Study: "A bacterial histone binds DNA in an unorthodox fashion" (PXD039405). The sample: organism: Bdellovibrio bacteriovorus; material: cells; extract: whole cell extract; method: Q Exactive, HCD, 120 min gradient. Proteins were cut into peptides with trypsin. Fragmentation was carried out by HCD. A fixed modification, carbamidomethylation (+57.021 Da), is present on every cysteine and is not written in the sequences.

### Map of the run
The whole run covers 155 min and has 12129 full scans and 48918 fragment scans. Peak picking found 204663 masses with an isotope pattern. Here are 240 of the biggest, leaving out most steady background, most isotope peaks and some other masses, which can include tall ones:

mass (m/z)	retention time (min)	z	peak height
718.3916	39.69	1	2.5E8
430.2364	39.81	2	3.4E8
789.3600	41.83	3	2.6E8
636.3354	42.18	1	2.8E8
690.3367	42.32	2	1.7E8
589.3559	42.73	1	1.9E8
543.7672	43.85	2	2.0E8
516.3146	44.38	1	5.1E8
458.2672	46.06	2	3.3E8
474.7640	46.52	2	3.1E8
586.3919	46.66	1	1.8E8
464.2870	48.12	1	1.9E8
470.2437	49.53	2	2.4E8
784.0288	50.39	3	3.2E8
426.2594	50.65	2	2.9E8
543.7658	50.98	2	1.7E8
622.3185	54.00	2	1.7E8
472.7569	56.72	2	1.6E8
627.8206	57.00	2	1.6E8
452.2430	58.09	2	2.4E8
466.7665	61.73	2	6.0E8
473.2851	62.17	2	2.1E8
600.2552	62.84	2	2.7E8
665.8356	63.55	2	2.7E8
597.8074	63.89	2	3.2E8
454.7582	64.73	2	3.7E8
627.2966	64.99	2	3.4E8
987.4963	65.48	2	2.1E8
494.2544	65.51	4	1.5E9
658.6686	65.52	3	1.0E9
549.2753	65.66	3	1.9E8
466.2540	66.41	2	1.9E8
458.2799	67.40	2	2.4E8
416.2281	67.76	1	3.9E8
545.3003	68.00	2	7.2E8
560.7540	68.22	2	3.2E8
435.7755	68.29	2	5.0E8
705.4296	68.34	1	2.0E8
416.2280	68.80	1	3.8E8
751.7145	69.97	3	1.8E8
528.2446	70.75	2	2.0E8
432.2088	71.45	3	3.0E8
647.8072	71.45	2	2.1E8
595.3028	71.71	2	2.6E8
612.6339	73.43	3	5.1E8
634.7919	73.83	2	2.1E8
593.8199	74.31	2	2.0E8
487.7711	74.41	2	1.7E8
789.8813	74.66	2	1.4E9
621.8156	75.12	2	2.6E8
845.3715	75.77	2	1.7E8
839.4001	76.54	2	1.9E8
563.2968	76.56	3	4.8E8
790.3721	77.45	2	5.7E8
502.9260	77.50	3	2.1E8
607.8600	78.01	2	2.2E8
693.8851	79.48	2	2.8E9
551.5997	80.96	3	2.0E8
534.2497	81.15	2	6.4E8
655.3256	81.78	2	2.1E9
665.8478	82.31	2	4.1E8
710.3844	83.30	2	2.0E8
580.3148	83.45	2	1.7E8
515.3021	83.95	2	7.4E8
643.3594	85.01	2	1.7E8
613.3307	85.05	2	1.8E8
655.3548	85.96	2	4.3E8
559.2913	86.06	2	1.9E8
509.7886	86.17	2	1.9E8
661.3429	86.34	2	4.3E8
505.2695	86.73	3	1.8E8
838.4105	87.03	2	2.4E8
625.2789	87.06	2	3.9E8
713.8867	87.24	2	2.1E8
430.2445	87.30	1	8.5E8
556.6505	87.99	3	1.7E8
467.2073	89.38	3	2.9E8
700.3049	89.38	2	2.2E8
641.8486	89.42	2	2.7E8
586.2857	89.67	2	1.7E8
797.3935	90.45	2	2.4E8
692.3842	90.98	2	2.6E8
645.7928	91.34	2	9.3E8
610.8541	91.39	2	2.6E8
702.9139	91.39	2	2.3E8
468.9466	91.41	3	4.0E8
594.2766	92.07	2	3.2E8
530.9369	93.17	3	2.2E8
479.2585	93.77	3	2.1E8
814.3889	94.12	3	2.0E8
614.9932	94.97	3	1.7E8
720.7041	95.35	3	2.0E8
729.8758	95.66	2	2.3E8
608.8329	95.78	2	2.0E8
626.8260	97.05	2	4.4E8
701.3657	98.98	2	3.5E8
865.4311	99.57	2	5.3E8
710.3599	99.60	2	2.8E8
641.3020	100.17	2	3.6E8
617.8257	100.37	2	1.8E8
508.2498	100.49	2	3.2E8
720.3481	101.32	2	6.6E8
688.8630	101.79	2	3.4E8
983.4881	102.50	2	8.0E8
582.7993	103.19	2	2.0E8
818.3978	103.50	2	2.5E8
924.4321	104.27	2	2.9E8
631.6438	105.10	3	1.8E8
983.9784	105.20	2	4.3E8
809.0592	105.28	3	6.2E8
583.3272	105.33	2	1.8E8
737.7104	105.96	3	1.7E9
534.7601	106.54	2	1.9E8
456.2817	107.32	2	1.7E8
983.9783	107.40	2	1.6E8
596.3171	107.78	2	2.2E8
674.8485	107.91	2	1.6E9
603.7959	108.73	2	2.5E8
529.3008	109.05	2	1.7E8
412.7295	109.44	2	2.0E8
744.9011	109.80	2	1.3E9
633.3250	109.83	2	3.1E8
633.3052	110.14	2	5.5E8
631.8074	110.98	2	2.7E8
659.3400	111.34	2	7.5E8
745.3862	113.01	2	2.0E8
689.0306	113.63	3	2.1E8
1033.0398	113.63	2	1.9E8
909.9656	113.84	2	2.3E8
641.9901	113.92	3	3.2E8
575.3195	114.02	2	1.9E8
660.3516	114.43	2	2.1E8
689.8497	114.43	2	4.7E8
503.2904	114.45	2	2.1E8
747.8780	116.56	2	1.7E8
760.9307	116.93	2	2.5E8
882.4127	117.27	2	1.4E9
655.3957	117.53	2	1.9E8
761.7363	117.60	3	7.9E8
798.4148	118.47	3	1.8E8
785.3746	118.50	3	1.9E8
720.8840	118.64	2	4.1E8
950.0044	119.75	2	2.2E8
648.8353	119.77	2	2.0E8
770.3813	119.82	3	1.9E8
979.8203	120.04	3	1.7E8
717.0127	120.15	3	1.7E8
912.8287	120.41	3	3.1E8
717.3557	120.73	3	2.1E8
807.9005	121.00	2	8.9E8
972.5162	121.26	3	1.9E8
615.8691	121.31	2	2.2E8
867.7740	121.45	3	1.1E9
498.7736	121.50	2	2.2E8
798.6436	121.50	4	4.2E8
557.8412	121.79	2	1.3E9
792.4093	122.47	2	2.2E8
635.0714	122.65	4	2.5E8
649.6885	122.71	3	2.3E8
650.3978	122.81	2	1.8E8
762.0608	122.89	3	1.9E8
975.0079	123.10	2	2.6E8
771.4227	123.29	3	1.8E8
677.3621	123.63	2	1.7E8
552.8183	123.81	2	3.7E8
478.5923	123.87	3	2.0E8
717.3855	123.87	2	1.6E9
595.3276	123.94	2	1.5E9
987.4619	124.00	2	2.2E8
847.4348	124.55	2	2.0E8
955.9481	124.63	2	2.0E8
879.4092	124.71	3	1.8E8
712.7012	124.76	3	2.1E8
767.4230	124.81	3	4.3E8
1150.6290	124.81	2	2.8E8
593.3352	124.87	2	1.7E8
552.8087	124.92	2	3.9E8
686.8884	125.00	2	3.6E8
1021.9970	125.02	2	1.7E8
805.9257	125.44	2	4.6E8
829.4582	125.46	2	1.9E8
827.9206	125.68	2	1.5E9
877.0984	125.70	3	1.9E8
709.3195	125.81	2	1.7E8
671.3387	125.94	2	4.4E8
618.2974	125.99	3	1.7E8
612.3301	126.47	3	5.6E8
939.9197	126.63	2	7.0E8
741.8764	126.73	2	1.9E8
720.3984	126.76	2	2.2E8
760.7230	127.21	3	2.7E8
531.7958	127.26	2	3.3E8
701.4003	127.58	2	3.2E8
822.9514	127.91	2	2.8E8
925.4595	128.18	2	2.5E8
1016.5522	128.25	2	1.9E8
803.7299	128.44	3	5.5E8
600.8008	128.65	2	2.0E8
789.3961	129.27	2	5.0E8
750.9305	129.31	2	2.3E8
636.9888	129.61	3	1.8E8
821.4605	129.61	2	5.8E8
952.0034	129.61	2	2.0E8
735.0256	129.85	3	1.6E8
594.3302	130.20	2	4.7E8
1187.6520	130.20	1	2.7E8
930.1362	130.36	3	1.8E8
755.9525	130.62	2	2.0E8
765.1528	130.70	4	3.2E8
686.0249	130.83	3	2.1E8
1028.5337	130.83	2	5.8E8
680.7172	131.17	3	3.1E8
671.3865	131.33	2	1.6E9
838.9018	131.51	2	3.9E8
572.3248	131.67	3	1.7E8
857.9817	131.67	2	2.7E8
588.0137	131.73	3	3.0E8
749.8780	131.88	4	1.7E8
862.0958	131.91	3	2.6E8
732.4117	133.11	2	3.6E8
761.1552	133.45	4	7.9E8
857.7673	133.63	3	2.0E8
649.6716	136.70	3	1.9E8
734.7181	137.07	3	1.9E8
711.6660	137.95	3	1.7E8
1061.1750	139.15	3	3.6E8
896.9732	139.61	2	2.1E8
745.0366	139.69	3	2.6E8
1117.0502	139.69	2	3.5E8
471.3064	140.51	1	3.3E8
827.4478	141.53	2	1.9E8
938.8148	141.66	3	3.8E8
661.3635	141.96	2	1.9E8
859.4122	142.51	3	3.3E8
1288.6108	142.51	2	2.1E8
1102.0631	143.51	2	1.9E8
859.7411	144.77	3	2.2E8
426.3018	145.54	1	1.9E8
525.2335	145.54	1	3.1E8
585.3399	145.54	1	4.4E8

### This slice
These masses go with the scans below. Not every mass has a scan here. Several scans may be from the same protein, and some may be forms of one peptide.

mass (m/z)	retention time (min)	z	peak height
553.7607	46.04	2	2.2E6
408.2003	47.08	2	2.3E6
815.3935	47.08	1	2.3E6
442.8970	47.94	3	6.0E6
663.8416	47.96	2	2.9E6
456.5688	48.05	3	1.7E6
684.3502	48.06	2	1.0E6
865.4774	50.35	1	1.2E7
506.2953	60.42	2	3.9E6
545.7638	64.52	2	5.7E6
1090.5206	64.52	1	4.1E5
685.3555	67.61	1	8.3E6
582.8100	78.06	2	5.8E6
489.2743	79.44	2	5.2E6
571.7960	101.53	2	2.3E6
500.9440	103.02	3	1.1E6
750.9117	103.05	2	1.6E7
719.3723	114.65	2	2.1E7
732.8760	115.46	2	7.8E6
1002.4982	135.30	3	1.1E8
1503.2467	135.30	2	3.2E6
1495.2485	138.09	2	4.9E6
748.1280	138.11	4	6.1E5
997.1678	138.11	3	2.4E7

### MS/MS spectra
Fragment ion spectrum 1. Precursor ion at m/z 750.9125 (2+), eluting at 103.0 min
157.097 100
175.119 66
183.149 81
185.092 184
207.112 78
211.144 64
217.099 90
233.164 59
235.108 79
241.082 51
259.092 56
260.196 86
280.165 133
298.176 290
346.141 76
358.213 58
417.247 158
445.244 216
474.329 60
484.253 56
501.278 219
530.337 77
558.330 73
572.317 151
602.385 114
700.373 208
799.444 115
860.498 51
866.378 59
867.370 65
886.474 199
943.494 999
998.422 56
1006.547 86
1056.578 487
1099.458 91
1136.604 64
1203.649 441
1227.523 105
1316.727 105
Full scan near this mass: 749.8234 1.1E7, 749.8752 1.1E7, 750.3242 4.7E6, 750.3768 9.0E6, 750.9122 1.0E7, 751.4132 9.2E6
Peak labels: y1+ (175.12); y5+ (501.28); y6+ (572.32); y7+ (700.37); y8+ (799.44); y9+ (886.47); y10+ (943.49); y11+ (1056.58); y12+ (1203.65); y13+ (1316.73); b2+ (185.09); b3+ (298.18); b4+ (445.24); b5+ (558.33); y5-NH3+ (484.25); b3-H2O+ (280.17); b12-H2O+ (1136.60); a2+ (157.10); a4+ (417.25); a5+ (530.34); int(PI-CO) (183.15); int(PI) (211.14); int(PIF) (358.21)
Likeliest peptide: SPIFLGSVQAPGATR (prob. 99%)
Source protein: Prepilin-type N-terminal cleavage/methylation domain-containing protein (Bd2724, Q6MJP6)

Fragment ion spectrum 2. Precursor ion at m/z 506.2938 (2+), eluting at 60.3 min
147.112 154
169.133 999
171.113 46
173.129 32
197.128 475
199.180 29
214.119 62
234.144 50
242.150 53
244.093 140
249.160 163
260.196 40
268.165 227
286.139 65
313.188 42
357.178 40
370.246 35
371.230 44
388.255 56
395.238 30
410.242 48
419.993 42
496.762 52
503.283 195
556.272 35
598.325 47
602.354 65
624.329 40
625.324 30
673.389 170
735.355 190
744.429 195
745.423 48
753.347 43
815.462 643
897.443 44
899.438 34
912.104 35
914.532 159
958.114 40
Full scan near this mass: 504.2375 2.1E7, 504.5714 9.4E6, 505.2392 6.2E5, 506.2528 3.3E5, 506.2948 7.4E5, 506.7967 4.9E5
Peak labels: y1+ (147.11); y2+ (260.20); y3+ (388.26); y4+ (503.28); y5+ (602.35); y6+ (673.39); y7+ (744.43); y8+ (815.46); y9+ (914.53); b2+ (197.13); b3+ (268.17); b5+ (410.24); b7+ (624.33); y3-H2O+ (370.25); y3-NH3+ (371.23); b8-NH3+ (735.36); a2+ (169.13); int(VA) (171.11); int(AAA) (214.12); int(QI) (242.15); int(DQ) (244.09); int(AVD) (286.14); int(VAAA) (313.19); int(DQI) (357.18)
Likeliest peptide: PVAAAVDQIK (prob. 99%)
Source protein: Uncharacterized protein (Bd0095, Q6MRI4)

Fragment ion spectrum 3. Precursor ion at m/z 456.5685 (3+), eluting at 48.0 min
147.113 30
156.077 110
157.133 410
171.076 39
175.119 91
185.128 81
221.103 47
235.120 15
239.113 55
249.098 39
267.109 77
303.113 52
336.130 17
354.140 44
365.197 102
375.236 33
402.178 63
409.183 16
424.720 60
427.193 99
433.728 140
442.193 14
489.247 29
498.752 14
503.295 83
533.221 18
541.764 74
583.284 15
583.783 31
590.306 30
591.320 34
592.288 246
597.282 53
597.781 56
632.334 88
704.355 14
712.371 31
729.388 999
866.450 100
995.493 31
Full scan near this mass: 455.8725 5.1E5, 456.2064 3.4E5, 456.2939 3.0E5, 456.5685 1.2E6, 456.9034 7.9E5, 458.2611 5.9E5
Peak labels: y1+ (175.12); y3+ (375.24); y4+ (503.30); y5+ (632.33); y6+ (729.39); y6++ (365.20); y7+ (866.45); y7++ (433.73); y8+ (995.49); y9++ (541.76); y10++ (592.29); b2+ (185.13); y6-NH3+ (712.37); y7-H2O++ (424.72); y8-H2O++ (489.25); y10-H2O++ (583.28); y10-NH3++ (583.78); a2+ (157.13); int(HP) (235.12); int(EH-CO) (239.11); int(EH-H2O) (249.10); int(EH) (267.11); int(SEH-H2O) (336.13); int(SEH) (354.14); int(PEQS) (442.19)
Likeliest peptide: ALTSEHPEQSLR (prob. 99%)
Source protein: Uncharacterized protein (Bd0095, Q6MRI4)

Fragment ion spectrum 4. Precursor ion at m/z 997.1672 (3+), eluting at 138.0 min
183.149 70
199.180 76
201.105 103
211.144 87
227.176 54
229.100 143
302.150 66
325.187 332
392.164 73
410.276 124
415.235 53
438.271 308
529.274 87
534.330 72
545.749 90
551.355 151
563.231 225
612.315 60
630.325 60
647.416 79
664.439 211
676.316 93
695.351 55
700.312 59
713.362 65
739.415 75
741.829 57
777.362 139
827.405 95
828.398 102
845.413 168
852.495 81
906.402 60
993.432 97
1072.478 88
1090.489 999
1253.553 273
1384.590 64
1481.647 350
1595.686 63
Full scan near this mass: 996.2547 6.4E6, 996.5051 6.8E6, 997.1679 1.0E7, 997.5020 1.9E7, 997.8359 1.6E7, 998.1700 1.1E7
Peak labels: y5+ (563.23); y6+ (676.32); y7+ (777.36); y8+ (906.40); y9+ (993.43); y10+ (1090.49); y10++ (545.75); y11+ (1253.55); y12+ (1384.59); y13+ (1481.65); y14+ (1595.69); b2+ (227.18); b5+ (551.36); b6+ (664.44); y10-H2O+ (1072.48); b5-NH3+ (534.33); b6-NH3+ (647.42); a2+ (199.18); int(LP-CO) (183.15); int(PM-CO) (201.11); int(LP) (211.14); int(PM) (229.10); int(PGF) (302.15); int(PLN) (325.19); int(PMY) (392.16); int(IPGF) (415.24); int(LPLN) (438.27); int(PGFIN) (529.27); int(PGFINT) (630.33)
Likeliest peptide: LLPLNIPGFINTTNPMYPSETIGDEDK (prob. 99%)
Source protein: Prepilin-type N-terminal cleavage/methylation domain-containing protein (Bd2724, Q6MJP6)

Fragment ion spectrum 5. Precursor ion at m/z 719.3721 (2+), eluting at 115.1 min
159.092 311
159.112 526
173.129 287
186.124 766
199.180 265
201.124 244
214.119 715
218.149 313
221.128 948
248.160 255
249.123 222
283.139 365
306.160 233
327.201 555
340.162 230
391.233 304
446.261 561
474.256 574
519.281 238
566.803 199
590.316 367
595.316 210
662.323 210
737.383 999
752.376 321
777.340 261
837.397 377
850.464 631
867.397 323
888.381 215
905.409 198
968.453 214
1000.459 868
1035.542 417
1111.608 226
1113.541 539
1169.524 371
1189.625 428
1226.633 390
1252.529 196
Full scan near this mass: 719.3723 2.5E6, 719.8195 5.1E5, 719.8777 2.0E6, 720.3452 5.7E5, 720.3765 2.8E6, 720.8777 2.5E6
Peak labels: y2+ (218.15); y5+ (519.28); y6+ (590.32); y7+ (737.38); y8+ (850.46); y10+ (1035.54); y11++ (566.80); y12+ (1189.63); y12++ (595.32); b2+ (249.12); y2-NH3+ (201.12); a2+ (221.13); int(PGQ) (283.14); int(GPGQ) (340.16)
Likeliest peptide: TFGPGQLFASDVAK (prob. 99%)
Source protein: Prepilin-type N-terminal cleavage/methylation domain-containing protein (Bd2724, Q6MJP6)

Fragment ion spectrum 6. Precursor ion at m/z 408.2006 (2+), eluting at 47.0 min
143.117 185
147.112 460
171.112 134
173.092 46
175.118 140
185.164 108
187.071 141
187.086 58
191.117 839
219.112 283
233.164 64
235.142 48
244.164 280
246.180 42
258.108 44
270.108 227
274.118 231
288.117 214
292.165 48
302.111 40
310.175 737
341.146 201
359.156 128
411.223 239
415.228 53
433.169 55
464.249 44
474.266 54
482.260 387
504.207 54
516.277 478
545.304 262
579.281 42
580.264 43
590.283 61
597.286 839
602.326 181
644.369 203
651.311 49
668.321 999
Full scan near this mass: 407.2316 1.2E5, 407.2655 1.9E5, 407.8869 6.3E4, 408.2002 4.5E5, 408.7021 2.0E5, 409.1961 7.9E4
Peak labels: y1+ (147.11); y2+ (310.18); y3+ (411.22); y4+ (482.26); y5+ (597.29); y6+ (668.32); b2+ (219.11); y2-H2O+ (292.17); y4-H2O+ (464.25); y5-H2O+ (579.28); y5-NH3+ (580.26); a2+ (191.12); int(AT) (173.09); int(AD) (187.07); int(ADA) (258.11); int(DAT-H2O) (270.11); int(DAT) (288.12); int(ADAT) (359.16)
Likeliest peptide: FADATYK (prob. 99%)
Source protein: Uncharacterized protein (Bd0635, Q6MQ49)

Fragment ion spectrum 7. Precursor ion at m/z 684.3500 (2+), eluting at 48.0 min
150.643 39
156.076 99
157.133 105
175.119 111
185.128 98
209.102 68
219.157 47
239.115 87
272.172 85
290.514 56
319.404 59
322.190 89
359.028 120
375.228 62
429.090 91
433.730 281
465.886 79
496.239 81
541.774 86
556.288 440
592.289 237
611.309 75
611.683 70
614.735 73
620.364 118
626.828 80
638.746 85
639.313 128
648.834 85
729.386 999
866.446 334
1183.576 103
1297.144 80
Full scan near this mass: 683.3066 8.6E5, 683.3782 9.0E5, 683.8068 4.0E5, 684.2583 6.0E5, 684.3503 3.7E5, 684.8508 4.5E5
Same neutral mass as scan 3, in a different charge state and at about the same time. The peaks in common include that scan's b2+, y1+, y3+, y6+, y7+, y7++, y9++ and y10++.
Peak labels: y1+ (175.12); y3+ (375.23); y6+ (729.39); y7+ (866.45); y7++ (433.73); y9++ (541.77); y10+ (1183.58); y10++ (592.29); y11++ (648.83); b2+ (185.13); b6+ (639.31); a2+ (157.13)
Likeliest peptide: ALTSEHPEQSLR (prob. 99%)
Source protein: Uncharacterized protein (Bd0095, Q6MRI4)

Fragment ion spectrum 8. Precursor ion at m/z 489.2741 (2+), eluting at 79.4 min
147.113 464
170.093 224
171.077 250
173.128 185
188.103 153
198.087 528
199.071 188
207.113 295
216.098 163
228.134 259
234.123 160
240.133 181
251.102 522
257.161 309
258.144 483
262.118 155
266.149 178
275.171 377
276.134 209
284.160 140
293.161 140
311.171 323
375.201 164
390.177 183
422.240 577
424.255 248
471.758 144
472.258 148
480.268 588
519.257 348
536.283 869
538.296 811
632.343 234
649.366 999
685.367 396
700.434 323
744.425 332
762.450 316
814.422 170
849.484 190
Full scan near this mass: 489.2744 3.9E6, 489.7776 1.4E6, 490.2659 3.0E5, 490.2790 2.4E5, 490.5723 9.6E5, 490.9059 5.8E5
Peak labels: y1+ (147.11); y2+ (275.17); y3+ (422.24); y4+ (536.28); y5+ (649.37); y6+ (762.45); y7+ (849.48); b2+ (216.10); y2-H2O+ (257.16); y2-NH3+ (258.14); y4-NH3+ (519.26); y5-NH3+ (632.34); b2-H2O+ (198.09); b2-NH3+ (199.07); b3-H2O+ (311.17); b4-H2O+ (424.26); b5-H2O+ (538.30); b6-H2O+ (685.37); a2+ (188.10); p-H2O++ (480.27); int(LN) (228.13); int(NF-CO) (234.12); int(NF) (262.12); int(FQ) (276.13); int(LNF) (375.20); int(NFQ) (390.18)
Likeliest peptide: QSILNFQK (prob. 99%)
Source protein: Uncharacterized protein (Bd0635, Q6MQ49)

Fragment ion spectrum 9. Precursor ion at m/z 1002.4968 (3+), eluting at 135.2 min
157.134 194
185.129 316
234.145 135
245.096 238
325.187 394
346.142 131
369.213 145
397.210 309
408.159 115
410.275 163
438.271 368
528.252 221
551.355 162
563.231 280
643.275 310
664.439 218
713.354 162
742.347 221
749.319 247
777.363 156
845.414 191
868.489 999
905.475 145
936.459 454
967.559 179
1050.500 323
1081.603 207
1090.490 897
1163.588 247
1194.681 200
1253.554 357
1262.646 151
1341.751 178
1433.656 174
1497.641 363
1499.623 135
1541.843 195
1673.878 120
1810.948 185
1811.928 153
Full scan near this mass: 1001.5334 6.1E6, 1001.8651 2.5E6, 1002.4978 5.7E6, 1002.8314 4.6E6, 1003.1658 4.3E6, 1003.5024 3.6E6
Relative to scan 4, the neutral mass is about 15.99 Da heavier. Shared peaks include scan 4's b5+, b6+, y5+, y7+, y10+ and y11+. Shifted by that mass: that scan's y13+ to 1497.64.
Peak labels: y5+ (563.23); y7+ (777.36); y10+ (1090.49); y11+ (1253.55); y13+ (1497.64); y13++ (749.32); b5+ (551.36); b6+ (664.44); y4-NH3++ (245.10); int(PLN) (325.19); int(PM[Oxidation]Y) (408.16); int(LPLN) (438.27)
Likeliest peptide: LLPLNIPGFINTTNPM[Oxidation]YPSETIGDEDK (prob. 90%)
Source protein: Prepilin-type N-terminal cleavage/methylation domain-containing protein (Bd2724, Q6MJP6)

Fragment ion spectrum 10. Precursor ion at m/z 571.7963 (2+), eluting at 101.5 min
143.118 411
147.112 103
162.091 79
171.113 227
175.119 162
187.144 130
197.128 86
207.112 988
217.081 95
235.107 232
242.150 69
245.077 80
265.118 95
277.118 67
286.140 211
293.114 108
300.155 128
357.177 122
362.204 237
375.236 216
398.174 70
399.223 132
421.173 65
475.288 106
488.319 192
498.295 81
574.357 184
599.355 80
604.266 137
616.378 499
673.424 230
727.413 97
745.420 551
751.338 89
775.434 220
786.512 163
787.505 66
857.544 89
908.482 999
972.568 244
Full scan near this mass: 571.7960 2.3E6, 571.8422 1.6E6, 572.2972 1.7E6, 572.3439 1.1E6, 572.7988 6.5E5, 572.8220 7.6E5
Peak labels: y1+ (175.12); y3+ (375.24); y4+ (488.32); y5+ (616.38); y6+ (745.42); y7+ (908.48); b2+ (235.11); b3+ (398.17); y5-NH3+ (599.36); y6-H2O+ (727.41); b6-NH3+ (751.34); a2+ (207.11); int(QL) (242.15); int(YE-CO) (265.12); int(YE) (293.11); int(YEQ) (421.17)
Likeliest peptide: SFYEQLSLR (prob. 99%)
Source protein: Uncharacterized protein (Bd0095, Q6MRI4)
Looks chimeric with: AVDALVVLSQK (2+, m/z 571.84): y1+ (147.11); b2+ (171.11); b3+ (286.14); b4+ (357.18); y3+ (362.20); y4+ (475.29); y5+ (574.36); y6+ (673.42); y7+ (786.51); y8+ (857.54); y9+ (972.57)

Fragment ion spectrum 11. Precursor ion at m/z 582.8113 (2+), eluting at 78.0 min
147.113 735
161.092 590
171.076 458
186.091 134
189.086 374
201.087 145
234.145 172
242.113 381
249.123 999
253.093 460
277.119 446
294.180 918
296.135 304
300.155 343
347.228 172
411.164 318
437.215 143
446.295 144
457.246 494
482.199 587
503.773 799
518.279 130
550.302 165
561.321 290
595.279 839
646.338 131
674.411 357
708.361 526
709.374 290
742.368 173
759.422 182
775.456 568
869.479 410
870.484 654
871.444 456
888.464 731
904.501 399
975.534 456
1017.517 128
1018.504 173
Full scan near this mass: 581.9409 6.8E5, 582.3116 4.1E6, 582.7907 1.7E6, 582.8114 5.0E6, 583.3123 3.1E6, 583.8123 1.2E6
Peak labels: y1+ (147.11); y2+ (294.18); y3+ (457.25); y7+ (869.48); y8++ (503.77); b3+ (296.14); b4+ (411.16); b5+ (482.20); b6+ (595.28); b7+ (708.36); b8+ (871.44); b9+ (1018.50); int(HD) (253.09); int(DAL) (300.16); int(HDAL) (437.22)
Likeliest peptide: SAHDALIYFK (prob. 90%)
Source protein: Prepilin-type N-terminal cleavage/methylation domain-containing protein (Bd2724, Q6MJP6)

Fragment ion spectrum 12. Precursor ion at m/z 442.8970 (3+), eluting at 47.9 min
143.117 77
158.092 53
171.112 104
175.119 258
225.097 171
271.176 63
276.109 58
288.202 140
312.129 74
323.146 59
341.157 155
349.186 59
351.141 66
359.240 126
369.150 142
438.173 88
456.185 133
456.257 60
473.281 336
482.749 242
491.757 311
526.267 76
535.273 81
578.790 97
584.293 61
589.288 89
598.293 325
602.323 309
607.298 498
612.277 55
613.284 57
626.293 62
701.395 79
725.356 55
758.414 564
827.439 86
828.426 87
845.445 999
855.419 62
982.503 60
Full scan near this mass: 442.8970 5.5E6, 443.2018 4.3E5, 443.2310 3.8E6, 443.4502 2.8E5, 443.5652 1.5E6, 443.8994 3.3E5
Peak labels: y1+ (175.12); y2+ (288.20); y3+ (359.24); y4+ (473.28); y5+ (602.32); y6+ (701.40); y7+ (758.41); y8+ (845.45); y9+ (982.50); y9++ (491.76); y10++ (535.27); y11++ (578.79); y12++ (607.30); b2+ (171.11); b7+ (626.29); b8+ (725.36); y1-NH3+ (158.09); y2-NH3+ (271.18); y4-NH3+ (456.26); y8-H2O+ (827.44); y8-NH3+ (828.43); y9-H2O++ (482.75); y10-H2O++ (526.27); y12-H2O++ (598.29); a2+ (143.12); int(SH) (225.10); int(SSH) (312.13); int(GSSH) (369.15)
Likeliest peptide: LGSSHSGVENALR (prob. 99%)
Source protein: Uncharacterized protein (Bd0635, Q6MQ49)

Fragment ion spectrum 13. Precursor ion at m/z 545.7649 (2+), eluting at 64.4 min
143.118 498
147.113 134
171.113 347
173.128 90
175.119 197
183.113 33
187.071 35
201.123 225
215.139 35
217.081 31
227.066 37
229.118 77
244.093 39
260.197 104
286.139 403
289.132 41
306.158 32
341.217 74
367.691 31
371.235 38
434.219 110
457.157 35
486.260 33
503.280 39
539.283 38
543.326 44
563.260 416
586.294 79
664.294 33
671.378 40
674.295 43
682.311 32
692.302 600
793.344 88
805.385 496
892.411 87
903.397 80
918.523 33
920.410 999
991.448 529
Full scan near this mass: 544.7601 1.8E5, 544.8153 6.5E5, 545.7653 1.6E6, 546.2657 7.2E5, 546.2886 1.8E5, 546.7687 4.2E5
Peak labels: y1+ (175.12); y2+ (306.16); y3+ (434.22); y4+ (563.26); y5+ (692.30); y6+ (805.39); y7+ (920.41); y8+ (991.45); b2+ (171.11); b3+ (286.14); y2-NH3+ (289.13); y5-H2O+ (674.30); a2+ (143.12); int(AD) (187.07); int(DL-CO) (201.12); int(DL) (229.12)
Likeliest peptide: VADLEEQMR (prob. 99%)
Source protein: Uncharacterized protein (Bd0635, Q6MQ49)

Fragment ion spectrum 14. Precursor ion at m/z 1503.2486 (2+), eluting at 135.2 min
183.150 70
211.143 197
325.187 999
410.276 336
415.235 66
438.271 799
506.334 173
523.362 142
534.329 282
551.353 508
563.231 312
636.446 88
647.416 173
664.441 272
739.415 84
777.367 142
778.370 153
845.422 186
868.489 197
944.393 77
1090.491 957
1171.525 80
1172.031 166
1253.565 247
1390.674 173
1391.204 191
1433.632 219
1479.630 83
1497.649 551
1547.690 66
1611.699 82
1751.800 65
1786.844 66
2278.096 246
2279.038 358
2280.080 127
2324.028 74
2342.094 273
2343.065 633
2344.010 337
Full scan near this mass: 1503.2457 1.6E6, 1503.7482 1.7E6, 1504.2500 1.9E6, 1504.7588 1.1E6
Same neutral mass as scan 9, at another charge and at about the same time. Recurring here: scan 9's b5+, b6+, y5+, y7+, y10+, y11+ and y13+.
Peak labels: y5+ (563.23); y7+ (777.37); y10+ (1090.49); y11+ (1253.57); y13+ (1497.65); y14+ (1611.70); y21+ (2342.09); y21++ (1171.53); b5+ (551.35); b6+ (664.44); y13-H2O+ (1479.63); y14-CH4SO+ (1547.69); y21-H2O+ (2324.03); b5-NH3+ (534.33); b6-NH3+ (647.42); a5+ (523.36); a6+ (636.45); int(PLN) (325.19); int(IPGF) (415.24); int(LPLN) (438.27); y21++ isotope (1172.03)
Likeliest peptide: LLPLNIPGFINTTNPM[Oxidation]YPSETIGDEDK (prob. 90%)
Source protein: Prepilin-type N-terminal cleavage/methylation domain-containing protein (Bd2724, Q6MJP6)

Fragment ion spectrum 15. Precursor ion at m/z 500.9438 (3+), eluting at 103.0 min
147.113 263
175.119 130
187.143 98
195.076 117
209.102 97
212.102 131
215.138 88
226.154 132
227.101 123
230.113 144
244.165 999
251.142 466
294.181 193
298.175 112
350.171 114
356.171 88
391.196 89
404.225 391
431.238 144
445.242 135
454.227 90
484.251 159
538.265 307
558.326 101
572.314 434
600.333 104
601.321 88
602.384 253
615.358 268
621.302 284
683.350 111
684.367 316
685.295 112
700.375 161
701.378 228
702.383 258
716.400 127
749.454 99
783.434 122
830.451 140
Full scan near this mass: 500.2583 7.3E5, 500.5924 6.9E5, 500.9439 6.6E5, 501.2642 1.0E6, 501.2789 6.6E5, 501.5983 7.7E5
The same neutral mass as scan 1, at another charge and at about the same time. Shared peaks include that scan's b3+, b4+, b5+, y1+, y6+ and y7+.
Peak labels: y1+ (175.12); y4+ (404.23); y5++ (251.14); y6+ (572.31); y7+ (700.38); b3+ (298.18); b4+ (445.24); b5+ (558.33); b6+ (615.36); b7+ (702.38); y5-NH3+ (484.25); y7-NH3+ (683.35); b7-H2O+ (684.37); b8-H2O+ (783.43); int(GAT-H2O) (212.10); int(GAT) (230.11)
Likeliest peptide: SPIFLGSVQAPGATR (prob. 99%)
Source protein: Prepilin-type N-terminal cleavage/methylation domain-containing protein (Bd2724, Q6MJP6)

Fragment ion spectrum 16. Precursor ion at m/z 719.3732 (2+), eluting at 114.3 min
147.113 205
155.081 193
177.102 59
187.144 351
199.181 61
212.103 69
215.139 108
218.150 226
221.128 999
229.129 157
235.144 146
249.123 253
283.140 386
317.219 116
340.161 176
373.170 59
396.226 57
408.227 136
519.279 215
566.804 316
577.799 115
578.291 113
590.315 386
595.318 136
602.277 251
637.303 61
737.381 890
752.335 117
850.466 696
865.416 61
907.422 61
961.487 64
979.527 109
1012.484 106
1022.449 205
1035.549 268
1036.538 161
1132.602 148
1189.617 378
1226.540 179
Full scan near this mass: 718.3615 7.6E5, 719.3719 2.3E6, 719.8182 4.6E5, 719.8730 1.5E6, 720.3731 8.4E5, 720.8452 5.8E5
The same precursor as scan 5. Shared peaks include that scan's y5+, y6+, y7+, y8+, y10+, y11++, y12+ and y12++.
Peak labels: y1+ (147.11); y2+ (218.15); y3+ (317.22); y5+ (519.28); y6+ (590.32); y7+ (737.38); y8+ (850.47); y10+ (1035.55); y11+ (1132.60); y11++ (566.80); y12+ (1189.62); y12++ (595.32); b2+ (249.12); a2+ (221.13); int(GP) (155.08); int(GPG) (212.10); int(PGQ) (283.14); int(GPGQ) (340.16); int(ASDV) (373.17); int(PGQL) (396.23)
Likeliest peptide: TFGPGQLFASDVAK (prob. 99%)
Source protein: Prepilin-type N-terminal cleavage/methylation domain-containing protein (Bd2724, Q6MJP6)

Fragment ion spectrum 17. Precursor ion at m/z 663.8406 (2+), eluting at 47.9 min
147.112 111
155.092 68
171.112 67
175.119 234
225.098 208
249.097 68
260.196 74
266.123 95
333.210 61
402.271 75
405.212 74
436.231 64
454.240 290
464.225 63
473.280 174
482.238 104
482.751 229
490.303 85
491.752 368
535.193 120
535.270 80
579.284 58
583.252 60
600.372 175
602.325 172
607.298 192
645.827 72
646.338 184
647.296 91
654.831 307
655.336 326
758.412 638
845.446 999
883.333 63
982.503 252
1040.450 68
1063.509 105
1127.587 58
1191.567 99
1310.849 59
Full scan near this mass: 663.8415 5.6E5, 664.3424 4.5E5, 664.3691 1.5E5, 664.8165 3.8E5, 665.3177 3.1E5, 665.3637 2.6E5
The same neutral mass as scan 12, in a different charge state and at about the same time. Shared peaks include scan 12's y4+, y5+, y7+, y8+, y9+, y9++, y10++ and y12++.
Peak labels: y1+ (175.12); y4+ (473.28); y5+ (602.33); y7+ (758.41); y8+ (845.45); y9+ (982.50); y9++ (491.75); y10++ (535.27); y12++ (607.30); b2+ (171.11); b5+ (482.24); y9-H2O++ (482.75); b5-H2O+ (464.23); a5+ (454.24); p-H2O++ (654.83); int(SH) (225.10); p-H2O++ isotope (655.34)
Likeliest peptide: LGSSHSGVENALR (prob. 99%)
Source protein: Uncharacterized protein (Bd0635, Q6MQ49)

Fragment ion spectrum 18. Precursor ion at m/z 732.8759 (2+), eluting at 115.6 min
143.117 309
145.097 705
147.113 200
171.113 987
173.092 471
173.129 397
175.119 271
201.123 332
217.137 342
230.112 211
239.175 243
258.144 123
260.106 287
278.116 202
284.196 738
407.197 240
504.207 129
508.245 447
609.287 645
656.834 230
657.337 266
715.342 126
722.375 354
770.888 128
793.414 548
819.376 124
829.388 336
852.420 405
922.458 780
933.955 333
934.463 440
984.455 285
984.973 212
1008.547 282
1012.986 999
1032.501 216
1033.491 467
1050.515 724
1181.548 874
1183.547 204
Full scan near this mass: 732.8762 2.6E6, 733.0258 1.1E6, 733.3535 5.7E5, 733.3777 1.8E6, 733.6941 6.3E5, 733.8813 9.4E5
Peak labels: y1+ (147.11); y3+ (407.20); y4+ (508.25); y5+ (609.29); y6+ (722.38); y7+ (793.41); y8+ (922.46); y9+ (1050.52); y10+ (1181.55); b2+ (171.11); b3+ (284.20); y2-H2O+ (258.14); y9-H2O+ (1032.50); y9-NH3+ (1033.49); a2+ (143.12); int(MQ) (260.11)
Likeliest peptide: VAIMQEALTTMEK (prob. 99%)
Source protein: Uncharacterized protein (Bd0635, Q6MQ49)

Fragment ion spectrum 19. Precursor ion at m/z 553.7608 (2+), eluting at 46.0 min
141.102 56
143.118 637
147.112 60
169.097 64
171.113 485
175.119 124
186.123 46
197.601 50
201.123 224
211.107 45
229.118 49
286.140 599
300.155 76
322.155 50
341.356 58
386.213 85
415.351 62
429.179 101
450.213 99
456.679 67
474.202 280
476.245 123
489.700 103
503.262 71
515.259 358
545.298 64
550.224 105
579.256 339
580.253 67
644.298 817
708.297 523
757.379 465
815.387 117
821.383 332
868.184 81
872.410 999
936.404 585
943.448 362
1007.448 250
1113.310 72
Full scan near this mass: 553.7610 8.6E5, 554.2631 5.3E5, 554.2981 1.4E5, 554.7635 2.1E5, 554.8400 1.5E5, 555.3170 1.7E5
Relative to scan 13, this peptide measures about 15.99 Da heavier. Recurring here: scan 13's b2+, b3+ and y1+. Shifted by that mass: that scan's y2+ to 322.16, y3+ to 450.21, y4+ to 579.26, y5+ to 708.30, y6+ to 821.38.
Peak labels: y1+ (175.12); y2+ (322.16); y3+ (450.21); y4+ (579.26); y5+ (708.30); y6+ (821.38); y7+ (936.40); y8+ (1007.45); b2+ (171.11); b3+ (286.14); y3-CH4SO+ (386.21); y4-CH4SO+ (515.26); y5-CH4SO+ (644.30); y6-CH4SO+ (757.38); y7-CH4SO+ (872.41); y8-CH4SO+ (943.45); a2+ (143.12); int(DL-CO) (201.12); int(DL) (229.12); int(ADL) (300.16)
Likeliest peptide: VADLEEQM[Oxidation]R (prob. 99%)
Source protein: Uncharacterized protein (Bd0635, Q6MQ49)

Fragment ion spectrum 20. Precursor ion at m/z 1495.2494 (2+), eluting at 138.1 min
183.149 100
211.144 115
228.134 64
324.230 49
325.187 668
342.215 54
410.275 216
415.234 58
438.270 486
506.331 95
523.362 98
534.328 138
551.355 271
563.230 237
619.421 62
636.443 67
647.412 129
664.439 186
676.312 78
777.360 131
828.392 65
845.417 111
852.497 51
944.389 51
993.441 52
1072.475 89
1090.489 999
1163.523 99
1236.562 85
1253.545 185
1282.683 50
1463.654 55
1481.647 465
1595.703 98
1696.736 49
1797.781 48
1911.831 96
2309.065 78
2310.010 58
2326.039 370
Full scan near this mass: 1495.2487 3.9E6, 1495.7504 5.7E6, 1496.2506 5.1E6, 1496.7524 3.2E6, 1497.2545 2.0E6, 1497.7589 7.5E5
Same neutral mass as scan 4, in a different charge state and at about the same time. Recurring here: scan 4's y5+, y6+, y7+, y9+, y10+, y11+, y13+ and y14+.
Peak labels: y5+ (563.23); y6+ (676.31); y7+ (777.36); y9+ (993.44); y10+ (1090.49); y11+ (1253.55); y13+ (1481.65); y14+ (1595.70); y15+ (1696.74); y16+ (1797.78); y17+ (1911.83); y21+ (2326.04); y21++ (1163.52); b3+ (324.23); b5+ (551.36); b6+ (664.44); y10-H2O+ (1072.48); y13-H2O+ (1463.65); b5-NH3+ (534.33); b6-NH3+ (647.41); a5+ (523.36); a6+ (636.44); int(LP-CO) (183.15); int(LP) (211.14); int(LN) (228.13); int(PLN) (325.19); int(IPGF) (415.23); int(LPLN) (438.27)
Likeliest peptide: LLPLNIPGFINTTNPMYPSETIGDEDK (prob. 99%)
Source protein: Prepilin-type N-terminal cleavage/methylation domain-containing protein (Bd2724, Q6MJP6)

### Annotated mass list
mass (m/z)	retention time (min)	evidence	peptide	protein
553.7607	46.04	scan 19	VADLEEQM[Oxidation]R	Uncharacterized protein (Q6MQ49)
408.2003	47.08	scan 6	FADATYK	Uncharacterized protein (Q6MQ49)
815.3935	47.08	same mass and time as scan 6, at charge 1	FADATYK	Uncharacterized protein (Q6MQ49)
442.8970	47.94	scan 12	LGSSHSGVENALR	Uncharacterized protein (Q6MQ49)
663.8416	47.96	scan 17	LGSSHSGVENALR	Uncharacterized protein (Q6MQ49)
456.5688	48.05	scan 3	ALTSEHPEQSLR	Uncharacterized protein (Q6MRI4)
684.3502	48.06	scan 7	ALTSEHPEQSLR	Uncharacterized protein (Q6MRI4)
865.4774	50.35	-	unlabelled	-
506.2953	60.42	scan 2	PVAAAVDQIK	Uncharacterized protein (Q6MRI4)
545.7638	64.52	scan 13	VADLEEQMR	Uncharacterized protein (Q6MQ49)
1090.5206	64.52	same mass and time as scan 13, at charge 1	VADLEEQMR	Uncharacterized protein (Q6MQ49)
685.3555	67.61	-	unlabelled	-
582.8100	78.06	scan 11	SAHDALIYFK	Prepilin-type N-terminal cleavage/methylation domain-containing protein (Q6MJP6)
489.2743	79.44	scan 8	QSILNFQK	Uncharacterized protein (Q6MQ49)
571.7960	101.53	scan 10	SFYEQLSLR	Uncharacterized protein (Q6MRI4)
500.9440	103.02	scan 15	SPIFLGSVQAPGATR	Prepilin-type N-terminal cleavage/methylation domain-containing protein (Q6MJP6)
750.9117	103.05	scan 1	SPIFLGSVQAPGATR	Prepilin-type N-terminal cleavage/methylation domain-containing protein (Q6MJP6)
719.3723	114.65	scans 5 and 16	TFGPGQLFASDVAK	Prepilin-type N-terminal cleavage/methylation domain-containing protein (Q6MJP6)
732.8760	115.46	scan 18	VAIMQEALTTMEK	Uncharacterized protein (Q6MQ49)
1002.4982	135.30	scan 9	LLPLNIPGFINTTNPM[Oxidation]YPSETIGDEDK	Prepilin-type N-terminal cleavage/methylation domain-containing protein (Q6MJP6)
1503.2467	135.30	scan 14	LLPLNIPGFINTTNPM[Oxidation]YPSETIGDEDK	Prepilin-type N-terminal cleavage/methylation domain-containing protein (Q6MJP6)
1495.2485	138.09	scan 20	LLPLNIPGFINTTNPMYPSETIGDEDK	Prepilin-type N-terminal cleavage/methylation domain-containing protein (Q6MJP6)
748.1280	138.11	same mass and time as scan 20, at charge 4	LLPLNIPGFINTTNPMYPSETIGDEDK	Prepilin-type N-terminal cleavage/methylation domain-containing protein (Q6MJP6)
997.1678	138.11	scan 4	LLPLNIPGFINTTNPMYPSETIGDEDK	Prepilin-type N-terminal cleavage/methylation domain-containing protein (Q6MJP6)

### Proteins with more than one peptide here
- Scans 1, 4, 5, 9, 11, 14, 15, 16 and 20: 4 peptides of Prepilin-type N-terminal cleavage/methylation domain-containing protein (Bd2724, Q6MJP6). These scans cover residues 201-242, 289-302 and 309-318 of its 325 residues.
- Scans 2, 3, 7 and 10: 3 peptides of Uncharacterized protein (Bd0095, Q6MRI4). These scans cover residues 56-67, 248-257 and 280-288 of its 370 residues.
- Scans 6, 8, 12, 13, 17, 18 and 19: 5 peptides of Uncharacterized protein (Bd0635, Q6MQ49). These scans cover residues 51-59, 72-84, 97-109, 156-163 and 174-180 of its 223 residues.